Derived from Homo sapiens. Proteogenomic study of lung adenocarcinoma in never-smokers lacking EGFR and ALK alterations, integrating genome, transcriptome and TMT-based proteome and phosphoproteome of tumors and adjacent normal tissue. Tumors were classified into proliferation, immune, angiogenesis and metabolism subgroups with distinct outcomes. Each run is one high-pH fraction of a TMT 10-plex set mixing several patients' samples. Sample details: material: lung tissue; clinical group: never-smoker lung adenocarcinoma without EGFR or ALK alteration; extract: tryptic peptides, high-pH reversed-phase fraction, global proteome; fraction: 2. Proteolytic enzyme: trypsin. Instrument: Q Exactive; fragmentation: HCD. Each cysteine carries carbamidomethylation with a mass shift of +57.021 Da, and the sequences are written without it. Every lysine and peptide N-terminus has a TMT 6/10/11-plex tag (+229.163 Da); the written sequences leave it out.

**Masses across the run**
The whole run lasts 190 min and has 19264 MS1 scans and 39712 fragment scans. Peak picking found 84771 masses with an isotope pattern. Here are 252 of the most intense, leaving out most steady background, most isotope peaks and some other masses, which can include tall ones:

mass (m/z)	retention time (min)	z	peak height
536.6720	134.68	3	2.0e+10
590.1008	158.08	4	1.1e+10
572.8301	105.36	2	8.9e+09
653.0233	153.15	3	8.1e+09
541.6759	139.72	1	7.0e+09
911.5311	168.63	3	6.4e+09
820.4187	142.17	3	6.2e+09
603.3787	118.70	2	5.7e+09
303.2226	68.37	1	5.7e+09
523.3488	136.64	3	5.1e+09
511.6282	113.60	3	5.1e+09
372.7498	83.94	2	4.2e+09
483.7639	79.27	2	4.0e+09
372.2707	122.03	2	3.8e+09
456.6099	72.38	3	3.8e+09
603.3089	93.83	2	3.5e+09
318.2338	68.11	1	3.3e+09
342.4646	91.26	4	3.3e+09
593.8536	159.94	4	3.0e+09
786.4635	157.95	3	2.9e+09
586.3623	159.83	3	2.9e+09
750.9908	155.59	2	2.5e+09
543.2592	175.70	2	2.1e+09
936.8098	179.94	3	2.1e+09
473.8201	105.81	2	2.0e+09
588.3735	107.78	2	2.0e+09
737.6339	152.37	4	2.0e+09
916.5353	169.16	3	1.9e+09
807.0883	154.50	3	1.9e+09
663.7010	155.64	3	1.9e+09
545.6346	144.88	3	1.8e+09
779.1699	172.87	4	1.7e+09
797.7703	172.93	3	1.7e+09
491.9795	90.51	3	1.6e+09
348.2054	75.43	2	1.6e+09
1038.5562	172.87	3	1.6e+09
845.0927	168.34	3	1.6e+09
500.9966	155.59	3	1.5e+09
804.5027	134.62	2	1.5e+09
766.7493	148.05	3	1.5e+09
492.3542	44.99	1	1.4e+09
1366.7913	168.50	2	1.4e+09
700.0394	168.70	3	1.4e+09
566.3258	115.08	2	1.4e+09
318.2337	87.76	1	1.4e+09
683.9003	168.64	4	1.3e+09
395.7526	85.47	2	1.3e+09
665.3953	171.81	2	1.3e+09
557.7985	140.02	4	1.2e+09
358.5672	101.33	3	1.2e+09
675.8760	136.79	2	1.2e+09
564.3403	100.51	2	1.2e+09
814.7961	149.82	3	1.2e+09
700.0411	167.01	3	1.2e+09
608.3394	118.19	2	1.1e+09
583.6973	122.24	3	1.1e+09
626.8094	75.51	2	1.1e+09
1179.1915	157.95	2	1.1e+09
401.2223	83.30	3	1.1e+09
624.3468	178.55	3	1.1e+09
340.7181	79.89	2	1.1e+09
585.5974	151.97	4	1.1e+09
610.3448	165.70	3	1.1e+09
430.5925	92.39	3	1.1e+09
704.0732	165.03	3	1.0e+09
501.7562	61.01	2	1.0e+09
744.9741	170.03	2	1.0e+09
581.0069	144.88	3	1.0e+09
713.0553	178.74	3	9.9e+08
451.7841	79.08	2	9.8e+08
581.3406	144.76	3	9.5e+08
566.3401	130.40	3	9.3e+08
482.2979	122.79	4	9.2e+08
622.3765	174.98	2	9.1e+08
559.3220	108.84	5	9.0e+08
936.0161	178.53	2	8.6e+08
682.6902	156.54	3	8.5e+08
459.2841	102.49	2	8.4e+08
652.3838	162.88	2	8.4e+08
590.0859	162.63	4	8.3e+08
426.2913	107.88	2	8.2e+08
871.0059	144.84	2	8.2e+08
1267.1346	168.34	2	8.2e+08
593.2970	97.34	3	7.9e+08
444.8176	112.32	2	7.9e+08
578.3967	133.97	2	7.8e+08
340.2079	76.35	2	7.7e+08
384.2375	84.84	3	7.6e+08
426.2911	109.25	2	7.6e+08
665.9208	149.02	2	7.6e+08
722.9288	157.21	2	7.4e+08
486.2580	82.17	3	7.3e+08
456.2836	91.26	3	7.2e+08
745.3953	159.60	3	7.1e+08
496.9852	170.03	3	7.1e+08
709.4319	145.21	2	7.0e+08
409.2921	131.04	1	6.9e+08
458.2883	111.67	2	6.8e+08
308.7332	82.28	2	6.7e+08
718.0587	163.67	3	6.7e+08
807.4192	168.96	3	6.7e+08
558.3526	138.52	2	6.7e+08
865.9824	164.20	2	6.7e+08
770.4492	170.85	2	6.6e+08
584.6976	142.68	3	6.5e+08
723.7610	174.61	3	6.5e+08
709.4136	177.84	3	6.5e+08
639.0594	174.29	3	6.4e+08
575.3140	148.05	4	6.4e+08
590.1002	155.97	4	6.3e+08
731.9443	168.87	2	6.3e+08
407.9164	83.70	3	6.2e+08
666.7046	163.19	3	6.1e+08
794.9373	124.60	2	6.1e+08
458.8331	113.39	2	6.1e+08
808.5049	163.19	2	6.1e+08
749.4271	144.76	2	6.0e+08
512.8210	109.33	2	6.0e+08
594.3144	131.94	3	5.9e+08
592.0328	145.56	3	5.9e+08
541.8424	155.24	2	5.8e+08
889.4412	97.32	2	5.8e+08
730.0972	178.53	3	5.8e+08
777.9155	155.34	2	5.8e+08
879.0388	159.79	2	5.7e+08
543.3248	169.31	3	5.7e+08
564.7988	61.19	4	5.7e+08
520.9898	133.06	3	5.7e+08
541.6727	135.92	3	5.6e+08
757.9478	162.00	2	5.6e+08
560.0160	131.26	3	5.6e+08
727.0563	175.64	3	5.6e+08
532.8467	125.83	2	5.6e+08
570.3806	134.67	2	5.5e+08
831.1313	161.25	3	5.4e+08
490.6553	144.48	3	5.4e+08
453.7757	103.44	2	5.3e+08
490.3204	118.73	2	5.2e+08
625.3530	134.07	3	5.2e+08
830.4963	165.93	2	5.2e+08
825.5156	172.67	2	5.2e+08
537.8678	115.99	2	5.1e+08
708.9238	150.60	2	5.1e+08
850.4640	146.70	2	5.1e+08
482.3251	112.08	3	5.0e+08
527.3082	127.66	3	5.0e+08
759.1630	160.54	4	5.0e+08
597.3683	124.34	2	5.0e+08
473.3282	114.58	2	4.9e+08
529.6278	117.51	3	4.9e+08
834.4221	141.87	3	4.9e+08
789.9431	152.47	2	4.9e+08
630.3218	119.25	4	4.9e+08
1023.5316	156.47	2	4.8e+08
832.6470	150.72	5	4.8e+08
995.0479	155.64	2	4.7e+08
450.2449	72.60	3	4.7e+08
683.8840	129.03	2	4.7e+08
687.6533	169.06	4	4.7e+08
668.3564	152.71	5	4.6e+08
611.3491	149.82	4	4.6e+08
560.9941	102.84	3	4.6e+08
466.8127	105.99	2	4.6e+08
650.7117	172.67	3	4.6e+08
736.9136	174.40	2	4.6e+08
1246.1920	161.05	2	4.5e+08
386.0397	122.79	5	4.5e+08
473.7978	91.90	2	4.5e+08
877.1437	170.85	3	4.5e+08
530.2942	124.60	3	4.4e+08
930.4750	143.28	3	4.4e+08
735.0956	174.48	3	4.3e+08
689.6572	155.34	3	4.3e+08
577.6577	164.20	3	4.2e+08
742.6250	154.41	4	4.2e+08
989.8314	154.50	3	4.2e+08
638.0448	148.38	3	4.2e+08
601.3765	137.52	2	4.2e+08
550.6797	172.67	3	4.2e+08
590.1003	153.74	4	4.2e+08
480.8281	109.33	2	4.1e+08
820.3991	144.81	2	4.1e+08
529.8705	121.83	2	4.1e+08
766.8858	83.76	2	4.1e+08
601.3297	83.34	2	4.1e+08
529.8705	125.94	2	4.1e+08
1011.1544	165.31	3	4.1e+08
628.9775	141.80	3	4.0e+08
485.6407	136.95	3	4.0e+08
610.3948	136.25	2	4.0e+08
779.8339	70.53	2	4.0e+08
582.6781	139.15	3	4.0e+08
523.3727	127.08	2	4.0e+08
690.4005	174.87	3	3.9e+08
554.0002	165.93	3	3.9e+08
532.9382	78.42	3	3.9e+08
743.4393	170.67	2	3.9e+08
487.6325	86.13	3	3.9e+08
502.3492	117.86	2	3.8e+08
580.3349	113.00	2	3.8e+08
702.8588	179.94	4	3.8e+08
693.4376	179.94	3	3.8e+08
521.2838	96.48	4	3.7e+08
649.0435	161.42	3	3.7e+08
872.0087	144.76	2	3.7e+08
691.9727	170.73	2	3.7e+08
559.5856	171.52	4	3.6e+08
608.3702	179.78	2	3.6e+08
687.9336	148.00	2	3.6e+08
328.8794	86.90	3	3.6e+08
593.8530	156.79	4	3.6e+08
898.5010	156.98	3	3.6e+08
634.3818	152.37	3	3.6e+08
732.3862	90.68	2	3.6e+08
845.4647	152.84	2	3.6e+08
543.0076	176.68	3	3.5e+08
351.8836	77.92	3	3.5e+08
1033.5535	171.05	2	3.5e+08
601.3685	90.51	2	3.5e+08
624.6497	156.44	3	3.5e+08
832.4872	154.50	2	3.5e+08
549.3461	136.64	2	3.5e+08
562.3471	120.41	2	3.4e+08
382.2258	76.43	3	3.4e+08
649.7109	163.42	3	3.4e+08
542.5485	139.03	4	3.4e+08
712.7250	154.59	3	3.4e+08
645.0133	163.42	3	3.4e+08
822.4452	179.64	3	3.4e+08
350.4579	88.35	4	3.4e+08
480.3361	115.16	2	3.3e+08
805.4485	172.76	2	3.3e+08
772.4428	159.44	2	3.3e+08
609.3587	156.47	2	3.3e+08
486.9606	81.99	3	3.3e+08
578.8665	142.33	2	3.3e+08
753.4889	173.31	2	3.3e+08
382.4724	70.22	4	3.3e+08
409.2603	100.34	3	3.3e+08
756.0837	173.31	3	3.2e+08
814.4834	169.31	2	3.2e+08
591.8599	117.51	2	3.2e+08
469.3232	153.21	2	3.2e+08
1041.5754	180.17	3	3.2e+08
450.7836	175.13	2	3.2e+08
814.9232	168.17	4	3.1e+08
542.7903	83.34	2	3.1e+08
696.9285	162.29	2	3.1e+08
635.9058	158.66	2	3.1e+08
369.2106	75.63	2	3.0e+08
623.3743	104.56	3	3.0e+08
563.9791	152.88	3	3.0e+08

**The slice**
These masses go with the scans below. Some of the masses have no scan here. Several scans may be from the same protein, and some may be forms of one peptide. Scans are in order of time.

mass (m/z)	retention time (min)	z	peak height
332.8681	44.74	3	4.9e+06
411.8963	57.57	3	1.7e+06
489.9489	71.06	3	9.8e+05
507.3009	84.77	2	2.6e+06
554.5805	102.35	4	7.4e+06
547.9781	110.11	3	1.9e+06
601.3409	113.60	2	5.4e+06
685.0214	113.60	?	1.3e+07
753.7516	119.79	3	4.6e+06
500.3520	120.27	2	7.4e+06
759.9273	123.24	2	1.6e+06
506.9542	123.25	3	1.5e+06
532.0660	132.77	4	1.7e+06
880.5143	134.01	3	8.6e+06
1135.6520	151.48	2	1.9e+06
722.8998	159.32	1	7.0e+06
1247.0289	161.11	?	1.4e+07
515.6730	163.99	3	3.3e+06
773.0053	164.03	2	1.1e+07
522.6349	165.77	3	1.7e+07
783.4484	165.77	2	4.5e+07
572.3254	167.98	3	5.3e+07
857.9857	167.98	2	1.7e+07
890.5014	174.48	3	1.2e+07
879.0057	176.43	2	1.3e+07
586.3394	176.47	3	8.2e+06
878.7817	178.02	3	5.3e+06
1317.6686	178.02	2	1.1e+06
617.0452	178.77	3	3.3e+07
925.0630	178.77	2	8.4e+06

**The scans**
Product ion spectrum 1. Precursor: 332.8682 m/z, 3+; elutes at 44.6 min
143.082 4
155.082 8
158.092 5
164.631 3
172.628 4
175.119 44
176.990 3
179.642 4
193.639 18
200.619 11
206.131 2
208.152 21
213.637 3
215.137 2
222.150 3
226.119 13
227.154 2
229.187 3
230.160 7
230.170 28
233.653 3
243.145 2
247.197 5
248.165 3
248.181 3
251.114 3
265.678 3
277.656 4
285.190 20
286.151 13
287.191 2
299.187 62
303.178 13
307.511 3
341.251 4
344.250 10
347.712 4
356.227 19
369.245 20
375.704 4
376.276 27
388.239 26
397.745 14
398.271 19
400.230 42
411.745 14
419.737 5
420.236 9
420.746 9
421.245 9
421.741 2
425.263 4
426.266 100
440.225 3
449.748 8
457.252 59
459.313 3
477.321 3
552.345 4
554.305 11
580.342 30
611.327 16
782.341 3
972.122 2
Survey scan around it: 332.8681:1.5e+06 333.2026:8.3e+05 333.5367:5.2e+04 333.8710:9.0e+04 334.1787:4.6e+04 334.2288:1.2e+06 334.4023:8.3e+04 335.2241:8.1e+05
Fragment assignments:
- int GP, 155.082
- y1-NH3, 158.092
- y1, 175.119
- b1^2, 193.639
- y3^2, 200.619
- b2-NH3^2, 213.637
- b2^2, 222.150
- int PQ, 226.119
- intact tag, 230.170
- y5^2, 277.656
- y2-NH3, 286.151
- b4^2, 299.187
- y2, 303.178
- b5^2, 347.712
- y3, 400.230
- b6^2, 411.745
- b2-NH3, 426.266
- y4-NH3, 440.225
- y4, 457.252
- y5, 554.305
- b4-NH3, 580.342
- y6, 611.327
ID: RGPGPQR
Est. probability: 99%

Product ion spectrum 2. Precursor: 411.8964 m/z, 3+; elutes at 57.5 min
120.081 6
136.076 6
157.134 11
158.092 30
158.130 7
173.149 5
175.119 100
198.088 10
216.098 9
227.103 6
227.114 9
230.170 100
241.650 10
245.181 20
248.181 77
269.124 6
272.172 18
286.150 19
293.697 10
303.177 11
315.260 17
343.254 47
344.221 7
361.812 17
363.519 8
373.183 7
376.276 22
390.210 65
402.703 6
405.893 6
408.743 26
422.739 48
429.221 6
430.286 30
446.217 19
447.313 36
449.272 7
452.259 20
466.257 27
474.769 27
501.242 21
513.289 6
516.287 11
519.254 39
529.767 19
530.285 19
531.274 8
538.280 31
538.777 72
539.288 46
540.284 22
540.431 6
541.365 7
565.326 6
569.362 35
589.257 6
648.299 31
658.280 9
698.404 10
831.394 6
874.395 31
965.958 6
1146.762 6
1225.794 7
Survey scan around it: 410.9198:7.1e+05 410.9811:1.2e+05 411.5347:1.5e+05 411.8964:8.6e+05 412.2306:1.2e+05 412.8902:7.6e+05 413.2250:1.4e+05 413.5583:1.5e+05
Fragment assignments:
- y1-NH3, 158.092
- y1, 175.119
- int SQ-H2O, 198.088
- int SQ, 216.098
- intact tag, 230.170
- y2-NH3, 286.150
- b3^2, 293.697
- y2, 303.177
- a1, 315.260
- b1, 343.254
- y3-NH3, 373.183
- y3, 390.210
- y6^2, 402.703
- precursor-H2O^3, 405.893
- b5^2, 422.739
- b2, 430.286
- y7^2, 446.217
- b6^2, 466.257
- y4-H2O, 501.242
- y4, 519.254
- b7^2, 530.285
- b3-NH3, 569.362
- y5, 648.299
- b4-NH3, 698.404
- y7-NH3, 874.395
ID: ISREESQR
Est. probability: 99%

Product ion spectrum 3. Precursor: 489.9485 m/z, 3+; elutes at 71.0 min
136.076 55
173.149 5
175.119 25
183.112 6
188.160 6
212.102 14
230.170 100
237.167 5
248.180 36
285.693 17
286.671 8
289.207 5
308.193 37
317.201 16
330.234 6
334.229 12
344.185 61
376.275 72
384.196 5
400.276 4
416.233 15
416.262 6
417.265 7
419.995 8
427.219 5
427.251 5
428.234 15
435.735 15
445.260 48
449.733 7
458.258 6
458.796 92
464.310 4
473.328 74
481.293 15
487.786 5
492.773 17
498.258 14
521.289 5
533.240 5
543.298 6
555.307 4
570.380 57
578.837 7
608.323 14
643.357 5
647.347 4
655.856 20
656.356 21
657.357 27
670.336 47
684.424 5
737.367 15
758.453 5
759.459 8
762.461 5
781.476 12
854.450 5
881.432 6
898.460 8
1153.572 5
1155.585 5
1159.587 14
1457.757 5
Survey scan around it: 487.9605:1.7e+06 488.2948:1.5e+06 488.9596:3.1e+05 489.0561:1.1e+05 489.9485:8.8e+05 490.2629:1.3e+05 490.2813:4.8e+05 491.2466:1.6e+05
Fragment assignments:
- intact tag, 230.170
- y2^2, 237.167
- y3^2, 285.693
- b3^2, 286.671
- b4^2, 344.185
- y1, 376.275
- b5-NH3^2, 384.196
- b2, 416.233
- b6^2, 449.733
- y2, 473.328
- b7^2, 498.258
- b3-NH3, 555.307
- y3, 570.380
- b4-NH3, 670.336
- y4, 684.424
- y5, 781.476
- b6-NH3, 881.432
- b6, 898.460
ID: ADRDPNPPK
Est. probability: 99%

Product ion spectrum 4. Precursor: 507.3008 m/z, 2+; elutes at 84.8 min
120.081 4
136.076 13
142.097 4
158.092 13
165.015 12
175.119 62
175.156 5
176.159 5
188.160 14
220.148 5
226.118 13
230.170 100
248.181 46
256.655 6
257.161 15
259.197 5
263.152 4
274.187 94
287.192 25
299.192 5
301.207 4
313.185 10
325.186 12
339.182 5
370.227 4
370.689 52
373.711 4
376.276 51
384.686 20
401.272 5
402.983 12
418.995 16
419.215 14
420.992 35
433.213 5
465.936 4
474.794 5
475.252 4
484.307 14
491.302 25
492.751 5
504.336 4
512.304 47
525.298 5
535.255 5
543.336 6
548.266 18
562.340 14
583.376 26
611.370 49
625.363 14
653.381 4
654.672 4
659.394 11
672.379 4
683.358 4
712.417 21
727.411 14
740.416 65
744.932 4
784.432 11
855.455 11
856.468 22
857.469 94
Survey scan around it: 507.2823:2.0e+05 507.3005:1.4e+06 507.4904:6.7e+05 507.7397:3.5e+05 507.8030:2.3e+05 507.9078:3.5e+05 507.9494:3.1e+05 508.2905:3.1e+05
Fragment assignments:
- y1-NH3, 158.092
- y1, 175.119
- intact tag, 230.170
- y2-NH3, 257.161
- a1, 259.197
- y2, 274.187
- b1, 287.192
- int PQV, 325.186
- a3, 484.307
- b3, 512.304
- a4, 583.376
- b4, 611.370
- a5, 712.417
- y6, 727.411
- b5, 740.416
ID: GPQVEVR
Est. probability: 90%

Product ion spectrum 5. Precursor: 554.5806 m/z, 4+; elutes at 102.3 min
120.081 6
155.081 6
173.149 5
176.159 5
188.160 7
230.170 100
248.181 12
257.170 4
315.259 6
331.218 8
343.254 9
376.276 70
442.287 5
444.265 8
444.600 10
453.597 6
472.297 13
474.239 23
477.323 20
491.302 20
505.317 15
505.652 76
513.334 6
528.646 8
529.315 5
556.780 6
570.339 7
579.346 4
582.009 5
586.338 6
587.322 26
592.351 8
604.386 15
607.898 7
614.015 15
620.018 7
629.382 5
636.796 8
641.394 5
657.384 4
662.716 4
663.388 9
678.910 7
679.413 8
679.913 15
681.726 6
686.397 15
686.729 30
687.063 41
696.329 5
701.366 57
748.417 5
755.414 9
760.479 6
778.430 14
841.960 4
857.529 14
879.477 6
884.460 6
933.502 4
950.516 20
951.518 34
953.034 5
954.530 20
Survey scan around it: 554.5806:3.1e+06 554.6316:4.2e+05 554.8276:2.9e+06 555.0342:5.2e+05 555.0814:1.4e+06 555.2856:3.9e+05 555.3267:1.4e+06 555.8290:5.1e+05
Fragment assignments:
- intact tag, 230.170
- a1, 315.259
- b1, 343.254
- y1, 376.276
- b8^3, 453.597
- b2, 472.297
- y2, 491.302
- y10^3, 505.652
- y12^3, 582.009
- b3, 586.338
- y3, 604.386
- y7^2, 607.898
- b13^3, 614.015
- b4, 701.366
- b10-NH3^2, 748.417
- y5, 760.479
- y6, 857.529
ID: LENDGSRKPGVIDK
Est. probability: 99%
Likely co-fragmented peptide: EDLPAENGETK, 3+, precursor 554.30. Ions: b2 474.239, y2 477.323, b3 587.322, y4 663.388, b5 755.414, b6 884.460

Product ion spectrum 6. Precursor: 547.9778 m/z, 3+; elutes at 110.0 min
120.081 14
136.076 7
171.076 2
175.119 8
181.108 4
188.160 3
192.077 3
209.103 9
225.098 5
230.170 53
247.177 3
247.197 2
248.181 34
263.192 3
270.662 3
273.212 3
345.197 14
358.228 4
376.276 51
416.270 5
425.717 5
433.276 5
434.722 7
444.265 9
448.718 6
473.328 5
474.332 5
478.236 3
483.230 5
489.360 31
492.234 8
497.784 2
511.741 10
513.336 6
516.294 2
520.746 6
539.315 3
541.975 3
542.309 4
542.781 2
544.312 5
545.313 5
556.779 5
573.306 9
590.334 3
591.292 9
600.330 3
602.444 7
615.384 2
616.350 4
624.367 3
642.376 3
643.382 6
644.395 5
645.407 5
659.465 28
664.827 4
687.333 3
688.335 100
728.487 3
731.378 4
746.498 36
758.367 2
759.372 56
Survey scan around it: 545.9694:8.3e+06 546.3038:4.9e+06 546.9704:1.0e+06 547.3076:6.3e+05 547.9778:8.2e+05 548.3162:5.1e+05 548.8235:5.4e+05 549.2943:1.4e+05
Fragment assignments:
- int AH-CO, 181.108
- int AH, 209.103
- int HS, 225.098
- intact tag, 230.170
- b1, 345.197
- y1, 376.276
- a2, 416.270
- y6-H2O^2, 433.276
- b2, 444.265
- b6^2, 448.718
- b7-H2O^2, 483.230
- y2, 489.360
- b7^2, 492.234
- b8-H2O^2, 511.741
- b8^2, 520.746
- precursor-H2O^3, 541.975
- precursor-H2O^3 isotope, 542.309
- a3, 545.313
- b3, 573.306
- y3, 602.444
- y4, 659.465
- b4, 688.335
- y5-H2O, 728.487
- a5, 731.378
- y5, 746.498
- b5, 759.372
ID: DVEDAHSGLLK
Est. probability: 99%

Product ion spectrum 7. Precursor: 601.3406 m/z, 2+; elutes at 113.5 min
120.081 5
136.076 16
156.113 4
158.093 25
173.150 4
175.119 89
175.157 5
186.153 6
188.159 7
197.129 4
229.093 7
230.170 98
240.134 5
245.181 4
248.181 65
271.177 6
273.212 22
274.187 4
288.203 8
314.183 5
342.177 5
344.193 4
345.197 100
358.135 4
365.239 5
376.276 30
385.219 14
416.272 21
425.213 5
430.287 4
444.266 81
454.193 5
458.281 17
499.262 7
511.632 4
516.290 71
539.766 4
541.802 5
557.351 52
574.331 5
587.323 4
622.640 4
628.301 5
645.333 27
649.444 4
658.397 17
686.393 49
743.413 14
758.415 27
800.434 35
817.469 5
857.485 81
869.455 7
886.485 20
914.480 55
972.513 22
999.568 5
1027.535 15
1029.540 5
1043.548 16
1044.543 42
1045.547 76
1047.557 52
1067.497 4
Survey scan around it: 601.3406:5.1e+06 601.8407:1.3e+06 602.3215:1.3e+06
Fragment assignments:
- y1-NH3, 158.093
- y1, 175.119
- int GGN, 229.093
- intact tag, 230.170
- y2-NH3, 271.177
- y2, 288.203
- int GGNL, 342.177
- b1, 345.197
- int EGGN, 358.135
- y3-NH3, 385.219
- a2, 416.272
- b2, 444.266
- y5-NH3, 499.262
- y5, 516.290
- b3, 557.351
- y6-NH3, 628.301
- y6, 645.333
- a4, 658.397
- b4, 686.393
- b5, 743.413
- y7, 758.415
- b6, 800.434
- y8, 857.485
- a7, 886.485
- b7, 914.480
ID: DVLEGGNLR
Est. probability: 99%

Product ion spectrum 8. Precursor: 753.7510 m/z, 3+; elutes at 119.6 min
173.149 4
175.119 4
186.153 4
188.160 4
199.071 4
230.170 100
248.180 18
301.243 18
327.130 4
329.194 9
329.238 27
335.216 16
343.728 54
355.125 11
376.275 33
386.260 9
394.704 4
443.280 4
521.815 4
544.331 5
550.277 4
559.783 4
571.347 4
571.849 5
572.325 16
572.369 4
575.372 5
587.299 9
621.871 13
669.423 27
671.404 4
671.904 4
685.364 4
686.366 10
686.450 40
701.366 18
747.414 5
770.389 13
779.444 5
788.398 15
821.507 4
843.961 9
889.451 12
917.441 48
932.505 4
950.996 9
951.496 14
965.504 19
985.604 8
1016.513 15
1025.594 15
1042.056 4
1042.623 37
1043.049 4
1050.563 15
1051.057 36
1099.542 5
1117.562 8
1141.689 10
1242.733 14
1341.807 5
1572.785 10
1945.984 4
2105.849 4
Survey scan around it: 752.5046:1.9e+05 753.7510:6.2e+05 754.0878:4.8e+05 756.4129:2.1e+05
Fragment assignments: no ion series assigned
ID: none found
Seems to contain ions of: VGGEESEVTVGGLEPGRK, 3+, precursor 753.42. Ions: y1 376.275, b2 386.260, b3 443.280, b4 572.325, y4 686.450, b5 701.366, b6 788.398, b7 917.441, y7 985.604, b8 1016.513, y8 1042.623, b9 1117.562, y9 1141.689, y10 1242.733, y11 1341.807, b14 1572.785

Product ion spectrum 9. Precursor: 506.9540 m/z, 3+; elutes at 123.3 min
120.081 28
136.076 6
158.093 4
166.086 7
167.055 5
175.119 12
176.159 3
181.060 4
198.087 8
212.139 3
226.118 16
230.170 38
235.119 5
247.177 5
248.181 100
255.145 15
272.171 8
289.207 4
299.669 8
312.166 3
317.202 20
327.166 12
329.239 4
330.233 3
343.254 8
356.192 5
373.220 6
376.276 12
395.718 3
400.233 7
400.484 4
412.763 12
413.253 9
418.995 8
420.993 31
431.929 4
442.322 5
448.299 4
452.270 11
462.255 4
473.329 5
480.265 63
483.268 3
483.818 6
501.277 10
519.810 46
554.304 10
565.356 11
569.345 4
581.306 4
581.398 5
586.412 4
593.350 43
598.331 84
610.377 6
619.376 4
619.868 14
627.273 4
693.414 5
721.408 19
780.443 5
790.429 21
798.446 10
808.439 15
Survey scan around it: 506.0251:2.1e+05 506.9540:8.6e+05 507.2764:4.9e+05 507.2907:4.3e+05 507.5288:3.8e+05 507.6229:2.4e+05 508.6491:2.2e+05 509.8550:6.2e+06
Fragment assignments:
- immonium Y, 136.076
- y1-NH3, 158.093
- y1, 175.119
- int PQ, 226.118
- intact tag, 230.170
- y2-NH3, 255.145
- y2, 272.171
- a1, 289.207
- y5^2, 299.669
- b1, 317.202
- int PQT, 327.166
- y3-NH3, 356.192
- y3, 373.220
- a2, 452.270
- b2-H2O, 462.255
- b2, 480.265
- y4-H2O, 483.268
- y4, 501.277
- a3, 565.356
- y5-NH3, 581.306
- b3, 593.350
- y5, 598.331
- a4, 693.414
- b4, 721.408
- y7-H2O, 780.443
- b5-H2O, 790.429
- y7, 798.446
- b5, 808.439
ID: SYIQSLPQTPR
Est. probability: 99%

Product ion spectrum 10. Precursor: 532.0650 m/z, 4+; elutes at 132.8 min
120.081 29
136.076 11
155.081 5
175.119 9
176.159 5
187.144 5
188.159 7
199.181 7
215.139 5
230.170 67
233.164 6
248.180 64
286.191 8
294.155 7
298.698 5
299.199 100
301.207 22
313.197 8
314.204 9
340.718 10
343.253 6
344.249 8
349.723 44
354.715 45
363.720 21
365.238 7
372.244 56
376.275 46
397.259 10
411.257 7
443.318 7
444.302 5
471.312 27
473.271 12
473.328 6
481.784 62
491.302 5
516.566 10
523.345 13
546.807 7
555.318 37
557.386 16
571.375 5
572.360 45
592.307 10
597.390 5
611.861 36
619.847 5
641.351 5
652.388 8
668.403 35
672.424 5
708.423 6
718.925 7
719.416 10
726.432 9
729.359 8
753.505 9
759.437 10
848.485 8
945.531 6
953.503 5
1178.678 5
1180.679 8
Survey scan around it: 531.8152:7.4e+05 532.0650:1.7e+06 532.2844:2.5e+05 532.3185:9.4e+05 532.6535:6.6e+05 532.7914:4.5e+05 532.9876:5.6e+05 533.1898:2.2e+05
Fragment assignments:
- immonium F, 120.081
- intact tag, 230.170
- b1, 301.207
- a2, 344.249
- b2, 372.244
- y1, 376.275
- a3, 443.318
- b3, 471.312
- y6-NH3^2, 473.271
- y6^2, 481.784
- y2, 523.345
- y7-NH3^2, 546.807
- y7^2, 555.318
- y8^2, 611.861
- y3, 652.388
- y9^2, 668.403
- y10^2, 718.925
- b6-CH4SO, 726.432
- y5-NH3, 848.485
- y6-NH3, 945.531
ID: AAVM(ox)ATLLFPGREFK
Est. probability: 90%

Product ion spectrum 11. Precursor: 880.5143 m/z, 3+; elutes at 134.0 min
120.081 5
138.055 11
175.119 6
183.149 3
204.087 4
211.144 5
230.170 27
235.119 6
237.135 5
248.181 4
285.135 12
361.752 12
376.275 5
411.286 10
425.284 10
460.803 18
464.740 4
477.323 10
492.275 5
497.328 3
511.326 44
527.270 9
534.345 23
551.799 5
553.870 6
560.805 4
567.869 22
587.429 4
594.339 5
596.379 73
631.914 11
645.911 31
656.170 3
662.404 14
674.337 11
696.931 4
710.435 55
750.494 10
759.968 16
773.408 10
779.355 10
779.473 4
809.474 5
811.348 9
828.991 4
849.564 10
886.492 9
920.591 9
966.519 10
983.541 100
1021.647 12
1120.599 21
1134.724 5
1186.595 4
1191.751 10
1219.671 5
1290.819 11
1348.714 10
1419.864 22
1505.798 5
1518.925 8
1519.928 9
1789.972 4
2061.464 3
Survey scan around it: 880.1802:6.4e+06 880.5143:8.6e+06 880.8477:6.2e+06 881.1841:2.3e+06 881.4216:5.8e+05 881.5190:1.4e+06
Fragment assignments:
- immonium F, 120.081
- y1, 175.119
- int PL-CO, 183.149
- int PL, 211.144
- intact tag, 230.170
- int HP, 235.119
- int VH, 237.135
- int FH, 285.135
- b3^2, 425.284
- b4^2, 460.803
- y8^2, 492.275
- b5^2, 511.326
- y4, 527.270
- y9-H2O^2, 551.799
- y9^2, 560.805
- b6^2, 567.869
- b1, 587.429
- int PLVFH, 594.339
- b7^2, 596.379
- b8^2, 645.911
- y5, 674.337
- b9^2, 710.435
- b2, 750.494
- b10^2, 759.968
- y6, 773.408
- b3, 849.564
- y7, 886.492
- b4, 920.591
- y8-NH3, 966.519
- y8, 983.541
- b5, 1021.647
- y9, 1120.599
- b6, 1134.724
- b7, 1191.751
- y10, 1219.671
- b8, 1290.819
- y11, 1348.714
- b9, 1419.864
- b10, 1518.925
- b10 isotope, 1519.928
- y16, 1789.972
ID: KYVATLGVEVHPLVFHTNR via the M+1 peak
Est. probability: 99%

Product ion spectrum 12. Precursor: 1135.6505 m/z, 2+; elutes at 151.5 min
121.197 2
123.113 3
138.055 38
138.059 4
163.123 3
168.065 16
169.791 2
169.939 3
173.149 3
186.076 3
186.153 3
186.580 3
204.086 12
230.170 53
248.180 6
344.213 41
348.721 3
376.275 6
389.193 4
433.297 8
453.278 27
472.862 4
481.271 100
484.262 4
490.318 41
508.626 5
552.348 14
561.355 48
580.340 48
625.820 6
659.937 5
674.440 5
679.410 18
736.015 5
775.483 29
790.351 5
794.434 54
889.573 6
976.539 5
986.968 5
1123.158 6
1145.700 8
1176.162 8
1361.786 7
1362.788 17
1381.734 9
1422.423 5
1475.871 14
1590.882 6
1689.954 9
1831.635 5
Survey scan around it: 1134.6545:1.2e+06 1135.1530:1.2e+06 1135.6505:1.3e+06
Fragment assignments:
- intact tag, 230.170
- b1, 344.213
- y1, 376.275
- y2, 433.297
- a2, 453.278
- b2, 481.271
- y3, 490.318
- a3, 552.348
- y4, 561.355
- b3, 580.340
- b10-NH3^2, 625.820
- y5, 674.440
- b4, 679.410
- y6, 775.483
- b5, 794.434
- b7-H2O, 976.539
- y10, 1145.700
- y12, 1361.786
- y12 isotope, 1362.788
ID: NHVVDISESGLITIAGGK via the M+2 peak
Est. probability: 99%

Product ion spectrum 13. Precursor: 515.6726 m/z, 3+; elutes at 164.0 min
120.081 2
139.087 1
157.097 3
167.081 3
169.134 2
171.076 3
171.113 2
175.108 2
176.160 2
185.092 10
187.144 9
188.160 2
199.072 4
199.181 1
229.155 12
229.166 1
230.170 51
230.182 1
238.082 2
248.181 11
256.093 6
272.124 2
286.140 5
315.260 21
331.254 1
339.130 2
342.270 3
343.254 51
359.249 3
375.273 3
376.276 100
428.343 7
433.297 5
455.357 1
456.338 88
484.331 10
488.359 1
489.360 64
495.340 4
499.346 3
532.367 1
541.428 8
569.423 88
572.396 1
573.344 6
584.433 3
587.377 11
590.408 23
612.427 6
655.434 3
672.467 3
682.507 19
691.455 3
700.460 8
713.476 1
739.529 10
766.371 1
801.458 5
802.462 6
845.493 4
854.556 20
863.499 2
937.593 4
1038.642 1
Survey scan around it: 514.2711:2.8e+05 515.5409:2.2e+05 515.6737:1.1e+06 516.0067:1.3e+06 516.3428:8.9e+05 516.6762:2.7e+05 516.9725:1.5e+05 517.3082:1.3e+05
Fragment assignments:
- int LG, 171.113
- intact tag, 230.170
- int LGD, 286.140
- a1, 315.260
- b1, 343.254
- y1-NH3, 359.249
- y1, 376.276
- a2, 428.343
- b2, 456.338
- y2, 489.360
- a3, 541.428
- b3, 569.423
- y3-H2O, 572.396
- y3, 590.408
- b4, 682.507
- y4, 691.455
- b5, 739.529
- y6-H2O, 845.493
- b6, 854.556
- y6, 863.499
- b7-H2O, 937.593
- b8-H2O, 1038.642
ID: IIILGDTTLK
Est. probability: 99%

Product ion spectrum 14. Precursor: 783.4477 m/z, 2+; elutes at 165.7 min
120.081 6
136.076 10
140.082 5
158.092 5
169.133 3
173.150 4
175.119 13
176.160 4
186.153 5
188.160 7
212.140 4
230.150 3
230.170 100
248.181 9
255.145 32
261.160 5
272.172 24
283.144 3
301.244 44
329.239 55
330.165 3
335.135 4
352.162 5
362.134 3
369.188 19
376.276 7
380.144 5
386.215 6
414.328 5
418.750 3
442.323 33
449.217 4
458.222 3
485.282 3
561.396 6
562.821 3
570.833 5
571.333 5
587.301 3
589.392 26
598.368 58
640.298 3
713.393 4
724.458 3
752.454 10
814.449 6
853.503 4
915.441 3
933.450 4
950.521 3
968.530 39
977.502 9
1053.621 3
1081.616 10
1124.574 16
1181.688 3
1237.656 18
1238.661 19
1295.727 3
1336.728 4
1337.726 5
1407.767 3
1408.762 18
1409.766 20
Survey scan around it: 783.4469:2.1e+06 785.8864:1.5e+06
Fragment assignments:
- immonium F, 120.081
- immonium Y, 136.076
- y1-NH3, 158.092
- y1, 175.119
- intact tag, 230.170
- y2-NH3, 255.145
- int LF, 261.160
- y2, 272.172
- a1, 301.244
- b1, 329.239
- int TDL, 330.165
- int YTD-H2O, 362.134
- y3-NH3, 369.188
- int YTD, 380.144
- y3, 386.215
- a2, 414.328
- b2, 442.323
- y4, 485.282
- a3, 561.396
- b3, 589.392
- y5, 598.368
- y6, 713.393
- a4, 724.458
- b4, 752.454
- y7, 814.449
- b5, 853.503
- b6-H2O, 950.521
- b6, 968.530
- y8, 977.502
- a7, 1053.621
- b7, 1081.616
- y9, 1124.574
- y10, 1237.656
- y10 isotope, 1238.661
ID: VLFYTDLVNPR
Est. probability: 99%

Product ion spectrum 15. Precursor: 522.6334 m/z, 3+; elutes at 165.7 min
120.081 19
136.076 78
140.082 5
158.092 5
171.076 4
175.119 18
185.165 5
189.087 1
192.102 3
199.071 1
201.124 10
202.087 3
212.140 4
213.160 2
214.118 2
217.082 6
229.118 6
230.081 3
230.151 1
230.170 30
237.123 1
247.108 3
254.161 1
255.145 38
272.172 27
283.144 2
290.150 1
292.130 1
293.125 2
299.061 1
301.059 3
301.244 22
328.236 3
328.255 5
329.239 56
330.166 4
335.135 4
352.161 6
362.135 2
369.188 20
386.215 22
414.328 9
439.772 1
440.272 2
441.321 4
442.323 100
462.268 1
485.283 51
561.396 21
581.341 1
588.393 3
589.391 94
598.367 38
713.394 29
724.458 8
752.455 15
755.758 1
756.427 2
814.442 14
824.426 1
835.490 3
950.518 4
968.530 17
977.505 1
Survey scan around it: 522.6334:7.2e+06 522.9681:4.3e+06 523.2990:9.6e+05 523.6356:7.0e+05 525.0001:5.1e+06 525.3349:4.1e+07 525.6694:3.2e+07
Same neutral mass as scan 14, in a different charge state and at about the same time. The peaks in common include that scan's y1, y2, y3, y4, y5, y6, y7 and y8.
Fragment assignments:
- immonium F, 120.081
- immonium Y, 136.076
- y1-NH3, 158.092
- y1, 175.119
- int LV-CO, 185.165
- int TD-CO, 189.087
- int TD-H2O, 199.071
- int DL-CO, 201.124
- int LV, 213.160
- int VN, 214.118
- int TD, 217.082
- int DL, 229.118
- intact tag, 230.170
- y2-H2O, 254.161
- y2-NH3, 255.145
- y2, 272.172
- a1, 301.244
- b1, 329.239
- int TDL, 330.166
- y3-NH3, 369.188
- y3, 386.215
- a2, 414.328
- b2, 442.323
- y4, 485.283
- a3, 561.396
- y5-NH3, 581.341
- b3, 589.391
- y5, 598.367
- y6, 713.394
- a4, 724.458
- b4, 752.455
- y7, 814.442
- b5-H2O, 835.490
- b6-H2O, 950.518
- b6, 968.530
- y8, 977.505
ID: VLFYTDLVNPR
Est. probability: 99%

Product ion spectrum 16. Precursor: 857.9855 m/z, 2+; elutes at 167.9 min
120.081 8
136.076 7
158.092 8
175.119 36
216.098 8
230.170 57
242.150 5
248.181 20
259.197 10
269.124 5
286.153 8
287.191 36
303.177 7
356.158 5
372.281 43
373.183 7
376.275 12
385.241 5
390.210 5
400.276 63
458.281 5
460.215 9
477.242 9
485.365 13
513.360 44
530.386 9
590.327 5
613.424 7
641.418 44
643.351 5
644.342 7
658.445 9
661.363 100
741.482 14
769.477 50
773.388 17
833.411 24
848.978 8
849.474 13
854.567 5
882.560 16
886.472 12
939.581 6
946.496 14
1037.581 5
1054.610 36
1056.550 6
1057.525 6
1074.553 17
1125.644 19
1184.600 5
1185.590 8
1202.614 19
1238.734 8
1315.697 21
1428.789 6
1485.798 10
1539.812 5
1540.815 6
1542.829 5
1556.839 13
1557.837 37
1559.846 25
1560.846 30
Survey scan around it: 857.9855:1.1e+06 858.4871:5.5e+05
Fragment assignments:
- y1-NH3, 158.092
- y1, 175.119
- int SQ, 216.098
- intact tag, 230.170
- int LQ, 242.150
- a1, 259.197
- y2-NH3, 286.153
- b1, 287.191
- y2, 303.177
- a2, 372.281
- y3-NH3, 373.183
- y3, 390.210
- b2, 400.276
- y4-NH3, 460.215
- y4, 477.242
- a3, 485.365
- b3, 513.360
- y5, 590.327
- a4, 613.424
- b4, 641.418
- y6-H2O, 643.351
- y6-NH3, 644.342
- y6, 661.363
- a5, 741.482
- b5, 769.477
- y8, 833.411
- precursor-H2O^2, 848.978
- precursor-NH3^2, 849.474
- a6, 854.567
- b6, 882.560
- b7, 939.581
- y9, 946.496
- b8-NH3, 1037.581
- b8, 1054.610
- y10-H2O, 1056.550
- y10-NH3, 1057.525
- y10, 1074.553
- b9, 1125.644
- y11-H2O, 1184.600
- y11-NH3, 1185.590
- y11, 1202.614
- b10, 1238.734
- y12, 1315.697
- y13, 1428.789
ID: GLLQQIGDALSSQR
Est. probability: 99%

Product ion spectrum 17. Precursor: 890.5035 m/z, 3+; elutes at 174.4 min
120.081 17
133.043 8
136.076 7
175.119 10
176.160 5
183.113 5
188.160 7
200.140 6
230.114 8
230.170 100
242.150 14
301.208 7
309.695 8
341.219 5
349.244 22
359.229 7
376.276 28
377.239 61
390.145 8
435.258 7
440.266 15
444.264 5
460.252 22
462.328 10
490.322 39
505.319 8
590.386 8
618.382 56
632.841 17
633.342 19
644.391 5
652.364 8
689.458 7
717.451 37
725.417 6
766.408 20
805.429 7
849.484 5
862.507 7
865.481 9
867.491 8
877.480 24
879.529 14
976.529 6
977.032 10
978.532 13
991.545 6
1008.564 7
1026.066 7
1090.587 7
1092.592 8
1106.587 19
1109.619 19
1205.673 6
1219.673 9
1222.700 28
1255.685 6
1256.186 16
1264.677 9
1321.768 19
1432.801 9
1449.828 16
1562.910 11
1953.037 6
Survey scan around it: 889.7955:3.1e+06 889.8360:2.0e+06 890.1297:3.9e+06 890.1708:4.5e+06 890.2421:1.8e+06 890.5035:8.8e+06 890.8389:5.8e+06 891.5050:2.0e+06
Fragment assignments:
- immonium F, 120.081
- immonium C(cam), 133.043
- int TQ, 230.114
- intact tag, 230.170
- int IQ, 242.150
- int IQV, 341.219
- a1, 349.244
- y1, 376.276
- b1, 377.239
- int CTQ, 390.145
- y5^2, 440.266
- a2, 462.328
- b2, 490.322
- y2, 505.319
- a3, 590.386
- b3, 618.382
- y3-NH3, 644.391
- a4, 689.458
- b4, 717.451
- y10^2, 725.417
- a5, 849.484
- y5-NH3, 862.507
- b5, 877.480
- y5, 879.529
- y14^2, 976.529
- y14^2 isotope, 977.032
- b6, 978.532
- y6-NH3, 991.545
- y6, 1008.564
- y15^2, 1026.066
- y7-NH3, 1092.592
- b7, 1106.587
- y7, 1109.619
- y8-NH3, 1205.673
- b8, 1219.673
- y8, 1222.700
- y9, 1321.768
- y10-NH3, 1432.801
- y10, 1449.828
- y11, 1562.910
ID: FIQVCTQLQVLTEAFREK via the M+1 peak
Est. probability: 99%

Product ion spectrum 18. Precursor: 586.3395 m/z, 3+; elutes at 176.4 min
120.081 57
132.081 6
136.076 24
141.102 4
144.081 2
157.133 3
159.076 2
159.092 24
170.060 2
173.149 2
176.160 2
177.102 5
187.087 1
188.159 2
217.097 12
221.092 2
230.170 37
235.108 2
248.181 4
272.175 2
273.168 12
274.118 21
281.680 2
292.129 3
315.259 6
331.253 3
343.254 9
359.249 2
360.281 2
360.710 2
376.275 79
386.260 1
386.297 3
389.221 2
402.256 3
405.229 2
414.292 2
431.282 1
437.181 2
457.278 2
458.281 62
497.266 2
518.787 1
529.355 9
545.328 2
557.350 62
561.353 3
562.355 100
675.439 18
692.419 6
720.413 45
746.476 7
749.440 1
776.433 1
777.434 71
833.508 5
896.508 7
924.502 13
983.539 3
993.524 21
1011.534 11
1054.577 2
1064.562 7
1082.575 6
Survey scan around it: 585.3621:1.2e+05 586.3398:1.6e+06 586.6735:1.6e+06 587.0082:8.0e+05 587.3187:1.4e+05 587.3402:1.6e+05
Fragment assignments:
- immonium F, 120.081
- immonium Y, 136.076
- int SA, 159.076
- immonium W, 159.092
- int FS-H2O, 217.097
- int YG, 221.092
- intact tag, 230.170
- int FS, 235.108
- y2-NH3^2, 273.168
- int GFS-H2O, 274.118
- y2^2, 281.680
- int GFS, 292.129
- a1, 315.259
- b1, 343.254
- y1-NH3, 359.249
- y1, 376.275
- b2, 458.281
- a3, 529.355
- y2-NH3, 545.328
- b3, 557.350
- y2, 562.355
- y3, 675.439
- a4, 692.419
- b4, 720.413
- y4, 746.476
- a5, 749.440
- b5, 777.434
- y5, 833.508
- a6, 896.508
- b6, 924.502
- a7, 983.539
- b7-H2O, 993.524
- b7, 1011.534
- a8, 1054.577
- b8-H2O, 1064.562
- b8, 1082.575
ID: IDVYGFSALWK
Est. probability: 99%

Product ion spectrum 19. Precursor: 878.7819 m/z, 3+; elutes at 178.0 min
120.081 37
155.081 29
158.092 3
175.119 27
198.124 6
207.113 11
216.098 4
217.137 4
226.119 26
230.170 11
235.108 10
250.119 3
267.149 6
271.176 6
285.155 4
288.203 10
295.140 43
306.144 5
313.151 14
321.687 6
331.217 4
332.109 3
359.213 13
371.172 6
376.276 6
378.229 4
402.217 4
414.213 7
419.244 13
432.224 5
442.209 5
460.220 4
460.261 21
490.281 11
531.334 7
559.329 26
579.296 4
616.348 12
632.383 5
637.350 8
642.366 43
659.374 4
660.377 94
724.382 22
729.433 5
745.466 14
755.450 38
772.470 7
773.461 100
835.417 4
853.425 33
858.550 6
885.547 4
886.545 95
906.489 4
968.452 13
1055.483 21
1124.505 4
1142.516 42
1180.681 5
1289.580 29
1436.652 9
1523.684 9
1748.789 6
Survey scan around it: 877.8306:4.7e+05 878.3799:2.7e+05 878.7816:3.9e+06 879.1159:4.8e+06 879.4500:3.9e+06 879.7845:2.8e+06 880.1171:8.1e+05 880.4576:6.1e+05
Fragment assignments:
- immonium F, 120.081
- int PG, 155.081
- y1-NH3, 158.092
- y1, 175.119
- int SF-CO, 207.113
- int GAS, 216.098
- int PGA, 226.119
- intact tag, 230.170
- int SF, 235.108
- y2-NH3, 271.176
- y2, 288.203
- int ASF, 306.144
- int PGAS, 313.151
- a1, 331.217
- int SDE, 332.109
- b1, 359.213
- y3-NH3, 402.217
- y3, 419.244
- int PGASF, 460.220
- b2, 460.261
- y4, 490.281
- a3, 531.334
- b3, 559.329
- a4, 632.383
- y5, 637.350
- b4-H2O, 642.366
- b4, 660.377
- y6, 724.382
- a5, 745.466
- b5-H2O, 755.450
- b5, 773.461
- y7-H2O, 835.417
- y7, 853.425
- a6, 858.550
- b6, 886.545
- y8, 968.452
- y9, 1055.483
- y10-H2O, 1124.505
- y10, 1142.516
- b10-H2O, 1180.681
- y11, 1289.580
- y12, 1436.652
- y13, 1523.684
- y16, 1748.789
ID: ETVTILPGASFFSSDESFAMIR
Est. probability: 99%

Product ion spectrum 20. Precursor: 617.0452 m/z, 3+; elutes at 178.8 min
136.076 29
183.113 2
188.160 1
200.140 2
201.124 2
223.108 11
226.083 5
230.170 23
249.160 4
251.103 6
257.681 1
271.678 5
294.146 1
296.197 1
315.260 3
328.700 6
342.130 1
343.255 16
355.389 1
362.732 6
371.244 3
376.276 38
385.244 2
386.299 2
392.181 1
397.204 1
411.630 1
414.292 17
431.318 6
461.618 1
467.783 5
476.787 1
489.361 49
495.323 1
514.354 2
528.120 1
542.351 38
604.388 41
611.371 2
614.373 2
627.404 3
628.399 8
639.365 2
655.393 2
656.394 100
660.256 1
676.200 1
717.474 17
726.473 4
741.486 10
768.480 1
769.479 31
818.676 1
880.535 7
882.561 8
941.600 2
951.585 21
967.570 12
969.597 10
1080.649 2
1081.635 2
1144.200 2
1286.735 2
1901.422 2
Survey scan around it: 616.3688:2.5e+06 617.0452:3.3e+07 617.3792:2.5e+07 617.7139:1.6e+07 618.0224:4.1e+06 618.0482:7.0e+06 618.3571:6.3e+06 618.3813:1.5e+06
Fragment assignments:
- immonium Y, 136.076
- int LS-H2O, 183.113
- int LS, 201.124
- int SY-CO, 223.108
- intact tag, 230.170
- int SY, 251.103
- a1, 315.260
- b1, 343.255
- y1, 376.276
- a2, 386.299
- int YLD, 392.181
- b2, 414.292
- y2, 489.361
- a3, 514.354
- b3, 542.351
- y3, 604.388
- precursor-NH3^3, 611.371
- a4, 628.399
- b4-NH3, 639.365
- b4, 656.394
- y4, 717.474
- a5, 741.486
- b5, 769.479
- y5, 880.535
- b6, 882.561
- a7, 941.600
- b7-H2O, 951.585
- y6, 967.570
- b7, 969.597
- y7, 1080.649
ID: LAQNILSYLDLK
Est. probability: 99%

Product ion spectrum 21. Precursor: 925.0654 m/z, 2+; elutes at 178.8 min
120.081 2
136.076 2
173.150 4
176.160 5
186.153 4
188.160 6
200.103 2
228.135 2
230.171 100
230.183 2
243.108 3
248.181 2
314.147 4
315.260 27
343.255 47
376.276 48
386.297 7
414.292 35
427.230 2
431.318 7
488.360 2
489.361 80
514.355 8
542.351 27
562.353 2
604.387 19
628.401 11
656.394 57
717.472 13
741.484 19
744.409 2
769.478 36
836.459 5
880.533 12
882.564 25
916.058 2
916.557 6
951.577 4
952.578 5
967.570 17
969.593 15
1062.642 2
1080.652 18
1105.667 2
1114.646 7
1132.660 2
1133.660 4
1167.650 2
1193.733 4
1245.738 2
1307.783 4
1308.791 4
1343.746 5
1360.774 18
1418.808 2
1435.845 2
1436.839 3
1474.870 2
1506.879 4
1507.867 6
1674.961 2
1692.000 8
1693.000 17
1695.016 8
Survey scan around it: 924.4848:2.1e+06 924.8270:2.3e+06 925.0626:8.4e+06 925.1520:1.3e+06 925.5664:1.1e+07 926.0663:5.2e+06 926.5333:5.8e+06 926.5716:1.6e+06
Same neutral mass as scan 20, in a different charge state and at about the same time. Shared peaks include scan 20's b7, y1, y2, y3, y4, y5, y6 and y7.
Fragment assignments:
- immonium Y, 136.076
- int AQ, 200.103
- int NI, 228.135
- intact tag, 230.171
- int QN, 243.108
- int AQN, 314.147
- a1, 315.260
- b1, 343.255
- y1, 376.276
- a2, 386.297
- b2, 414.292
- int AQNI, 427.230
- y2, 489.361
- a3, 514.355
- b3, 542.351
- y3, 604.387
- a4, 628.401
- b4, 656.394
- y4, 717.472
- a5, 741.484
- b5, 769.478
- y5, 880.533
- b6, 882.564
- precursor-H2O^2, 916.058
- precursor-NH3^2, 916.557
- b7-H2O, 951.577
- b7-NH3, 952.578
- y6, 967.570
- b7, 969.593
- y7-H2O, 1062.642
- y7, 1080.652
- b8-H2O, 1114.646
- b8, 1132.660
- y8, 1193.733
- b9, 1245.738
- y9, 1307.783
- y9 isotope, 1308.791
- b10-NH3, 1343.746
- b10, 1360.774
- y10-NH3, 1418.808
- y10, 1435.845
- y11, 1506.879
ID: LAQNILSYLDLK
Est. probability: 99%

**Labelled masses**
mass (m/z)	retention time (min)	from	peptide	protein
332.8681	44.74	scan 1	RGPGPQR	AHNAK2
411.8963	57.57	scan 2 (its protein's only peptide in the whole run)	ISREESQR	GRB7 (rests on one peptide)
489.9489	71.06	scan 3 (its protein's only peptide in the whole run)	ADRDPNPPK	POLR3A (rests on one peptide)
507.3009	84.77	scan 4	GPQVEVR	AHNAK2
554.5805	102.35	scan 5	LENDGSRKPGVIDK	NUP93
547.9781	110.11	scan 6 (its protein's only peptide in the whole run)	DVEDAHSGLLK	GNPTAB (rests on one peptide)
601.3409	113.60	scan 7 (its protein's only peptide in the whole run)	DVLEGGNLR	SAMD4B (rests on one peptide)
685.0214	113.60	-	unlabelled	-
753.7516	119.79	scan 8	unlabelled	-
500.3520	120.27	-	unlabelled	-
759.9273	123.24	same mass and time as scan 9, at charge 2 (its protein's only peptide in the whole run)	SYIQSLPQTPR	MAPK13 (rests on one peptide)
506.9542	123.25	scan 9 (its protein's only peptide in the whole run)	SYIQSLPQTPR	MAPK13 (rests on one peptide)
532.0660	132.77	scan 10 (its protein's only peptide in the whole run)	AAVM(ox)ATLLFPGREFK	APIP (rests on one peptide)
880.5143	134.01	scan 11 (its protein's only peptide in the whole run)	KYVATLGVEVHPLVFHTNR via the M+1 peak	RAN (rests on one peptide)
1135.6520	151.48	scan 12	NHVVDISESGLITIAGGK via the M+2 peak	GPD2
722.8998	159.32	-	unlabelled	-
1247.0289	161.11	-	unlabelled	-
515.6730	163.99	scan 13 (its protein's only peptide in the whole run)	IIILGDTTLK	RAB7B (rests on one peptide)
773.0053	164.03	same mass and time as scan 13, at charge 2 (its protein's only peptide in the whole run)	IIILGDTTLK	RAB7B (rests on one peptide)
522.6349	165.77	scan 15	VLFYTDLVNPR	NID2
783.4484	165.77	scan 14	VLFYTDLVNPR	NID2
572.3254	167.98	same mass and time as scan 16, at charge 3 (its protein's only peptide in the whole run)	GLLQQIGDALSSQR	MGAT1 (rests on one peptide)
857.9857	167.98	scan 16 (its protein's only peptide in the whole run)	GLLQQIGDALSSQR	MGAT1 (rests on one peptide)
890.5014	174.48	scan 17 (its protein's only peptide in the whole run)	FIQVCTQLQVLTEAFREK via the M+1 peak	PEF1 (rests on one peptide)
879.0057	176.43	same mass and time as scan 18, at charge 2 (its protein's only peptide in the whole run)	IDVYGFSALWK	PEF1 (rests on one peptide)
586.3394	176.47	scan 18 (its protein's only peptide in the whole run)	IDVYGFSALWK	PEF1 (rests on one peptide)
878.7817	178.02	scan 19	ETVTILPGASFFSSDESFAMIR	OXCT1
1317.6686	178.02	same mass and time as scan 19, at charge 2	ETVTILPGASFFSSDESFAMIR	OXCT1
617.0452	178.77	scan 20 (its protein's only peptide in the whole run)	LAQNILSYLDLK	BAG5 (rests on one peptide)
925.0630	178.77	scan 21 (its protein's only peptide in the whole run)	LAQNILSYLDLK	BAG5 (rests on one peptide)

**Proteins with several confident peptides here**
- Scans 1 and 4: 2 peptides of Protein AHNAK2 (AHNAK2, Q8IVF2). These scans cover residues 271-277 and 1263-1269 of its 5795 residues.
- Scans 17 and 18: 2 peptides of Peflin (PEF1, Q9UBV8). These scans cover residues 171-181 and 243-260 of its 284 residues.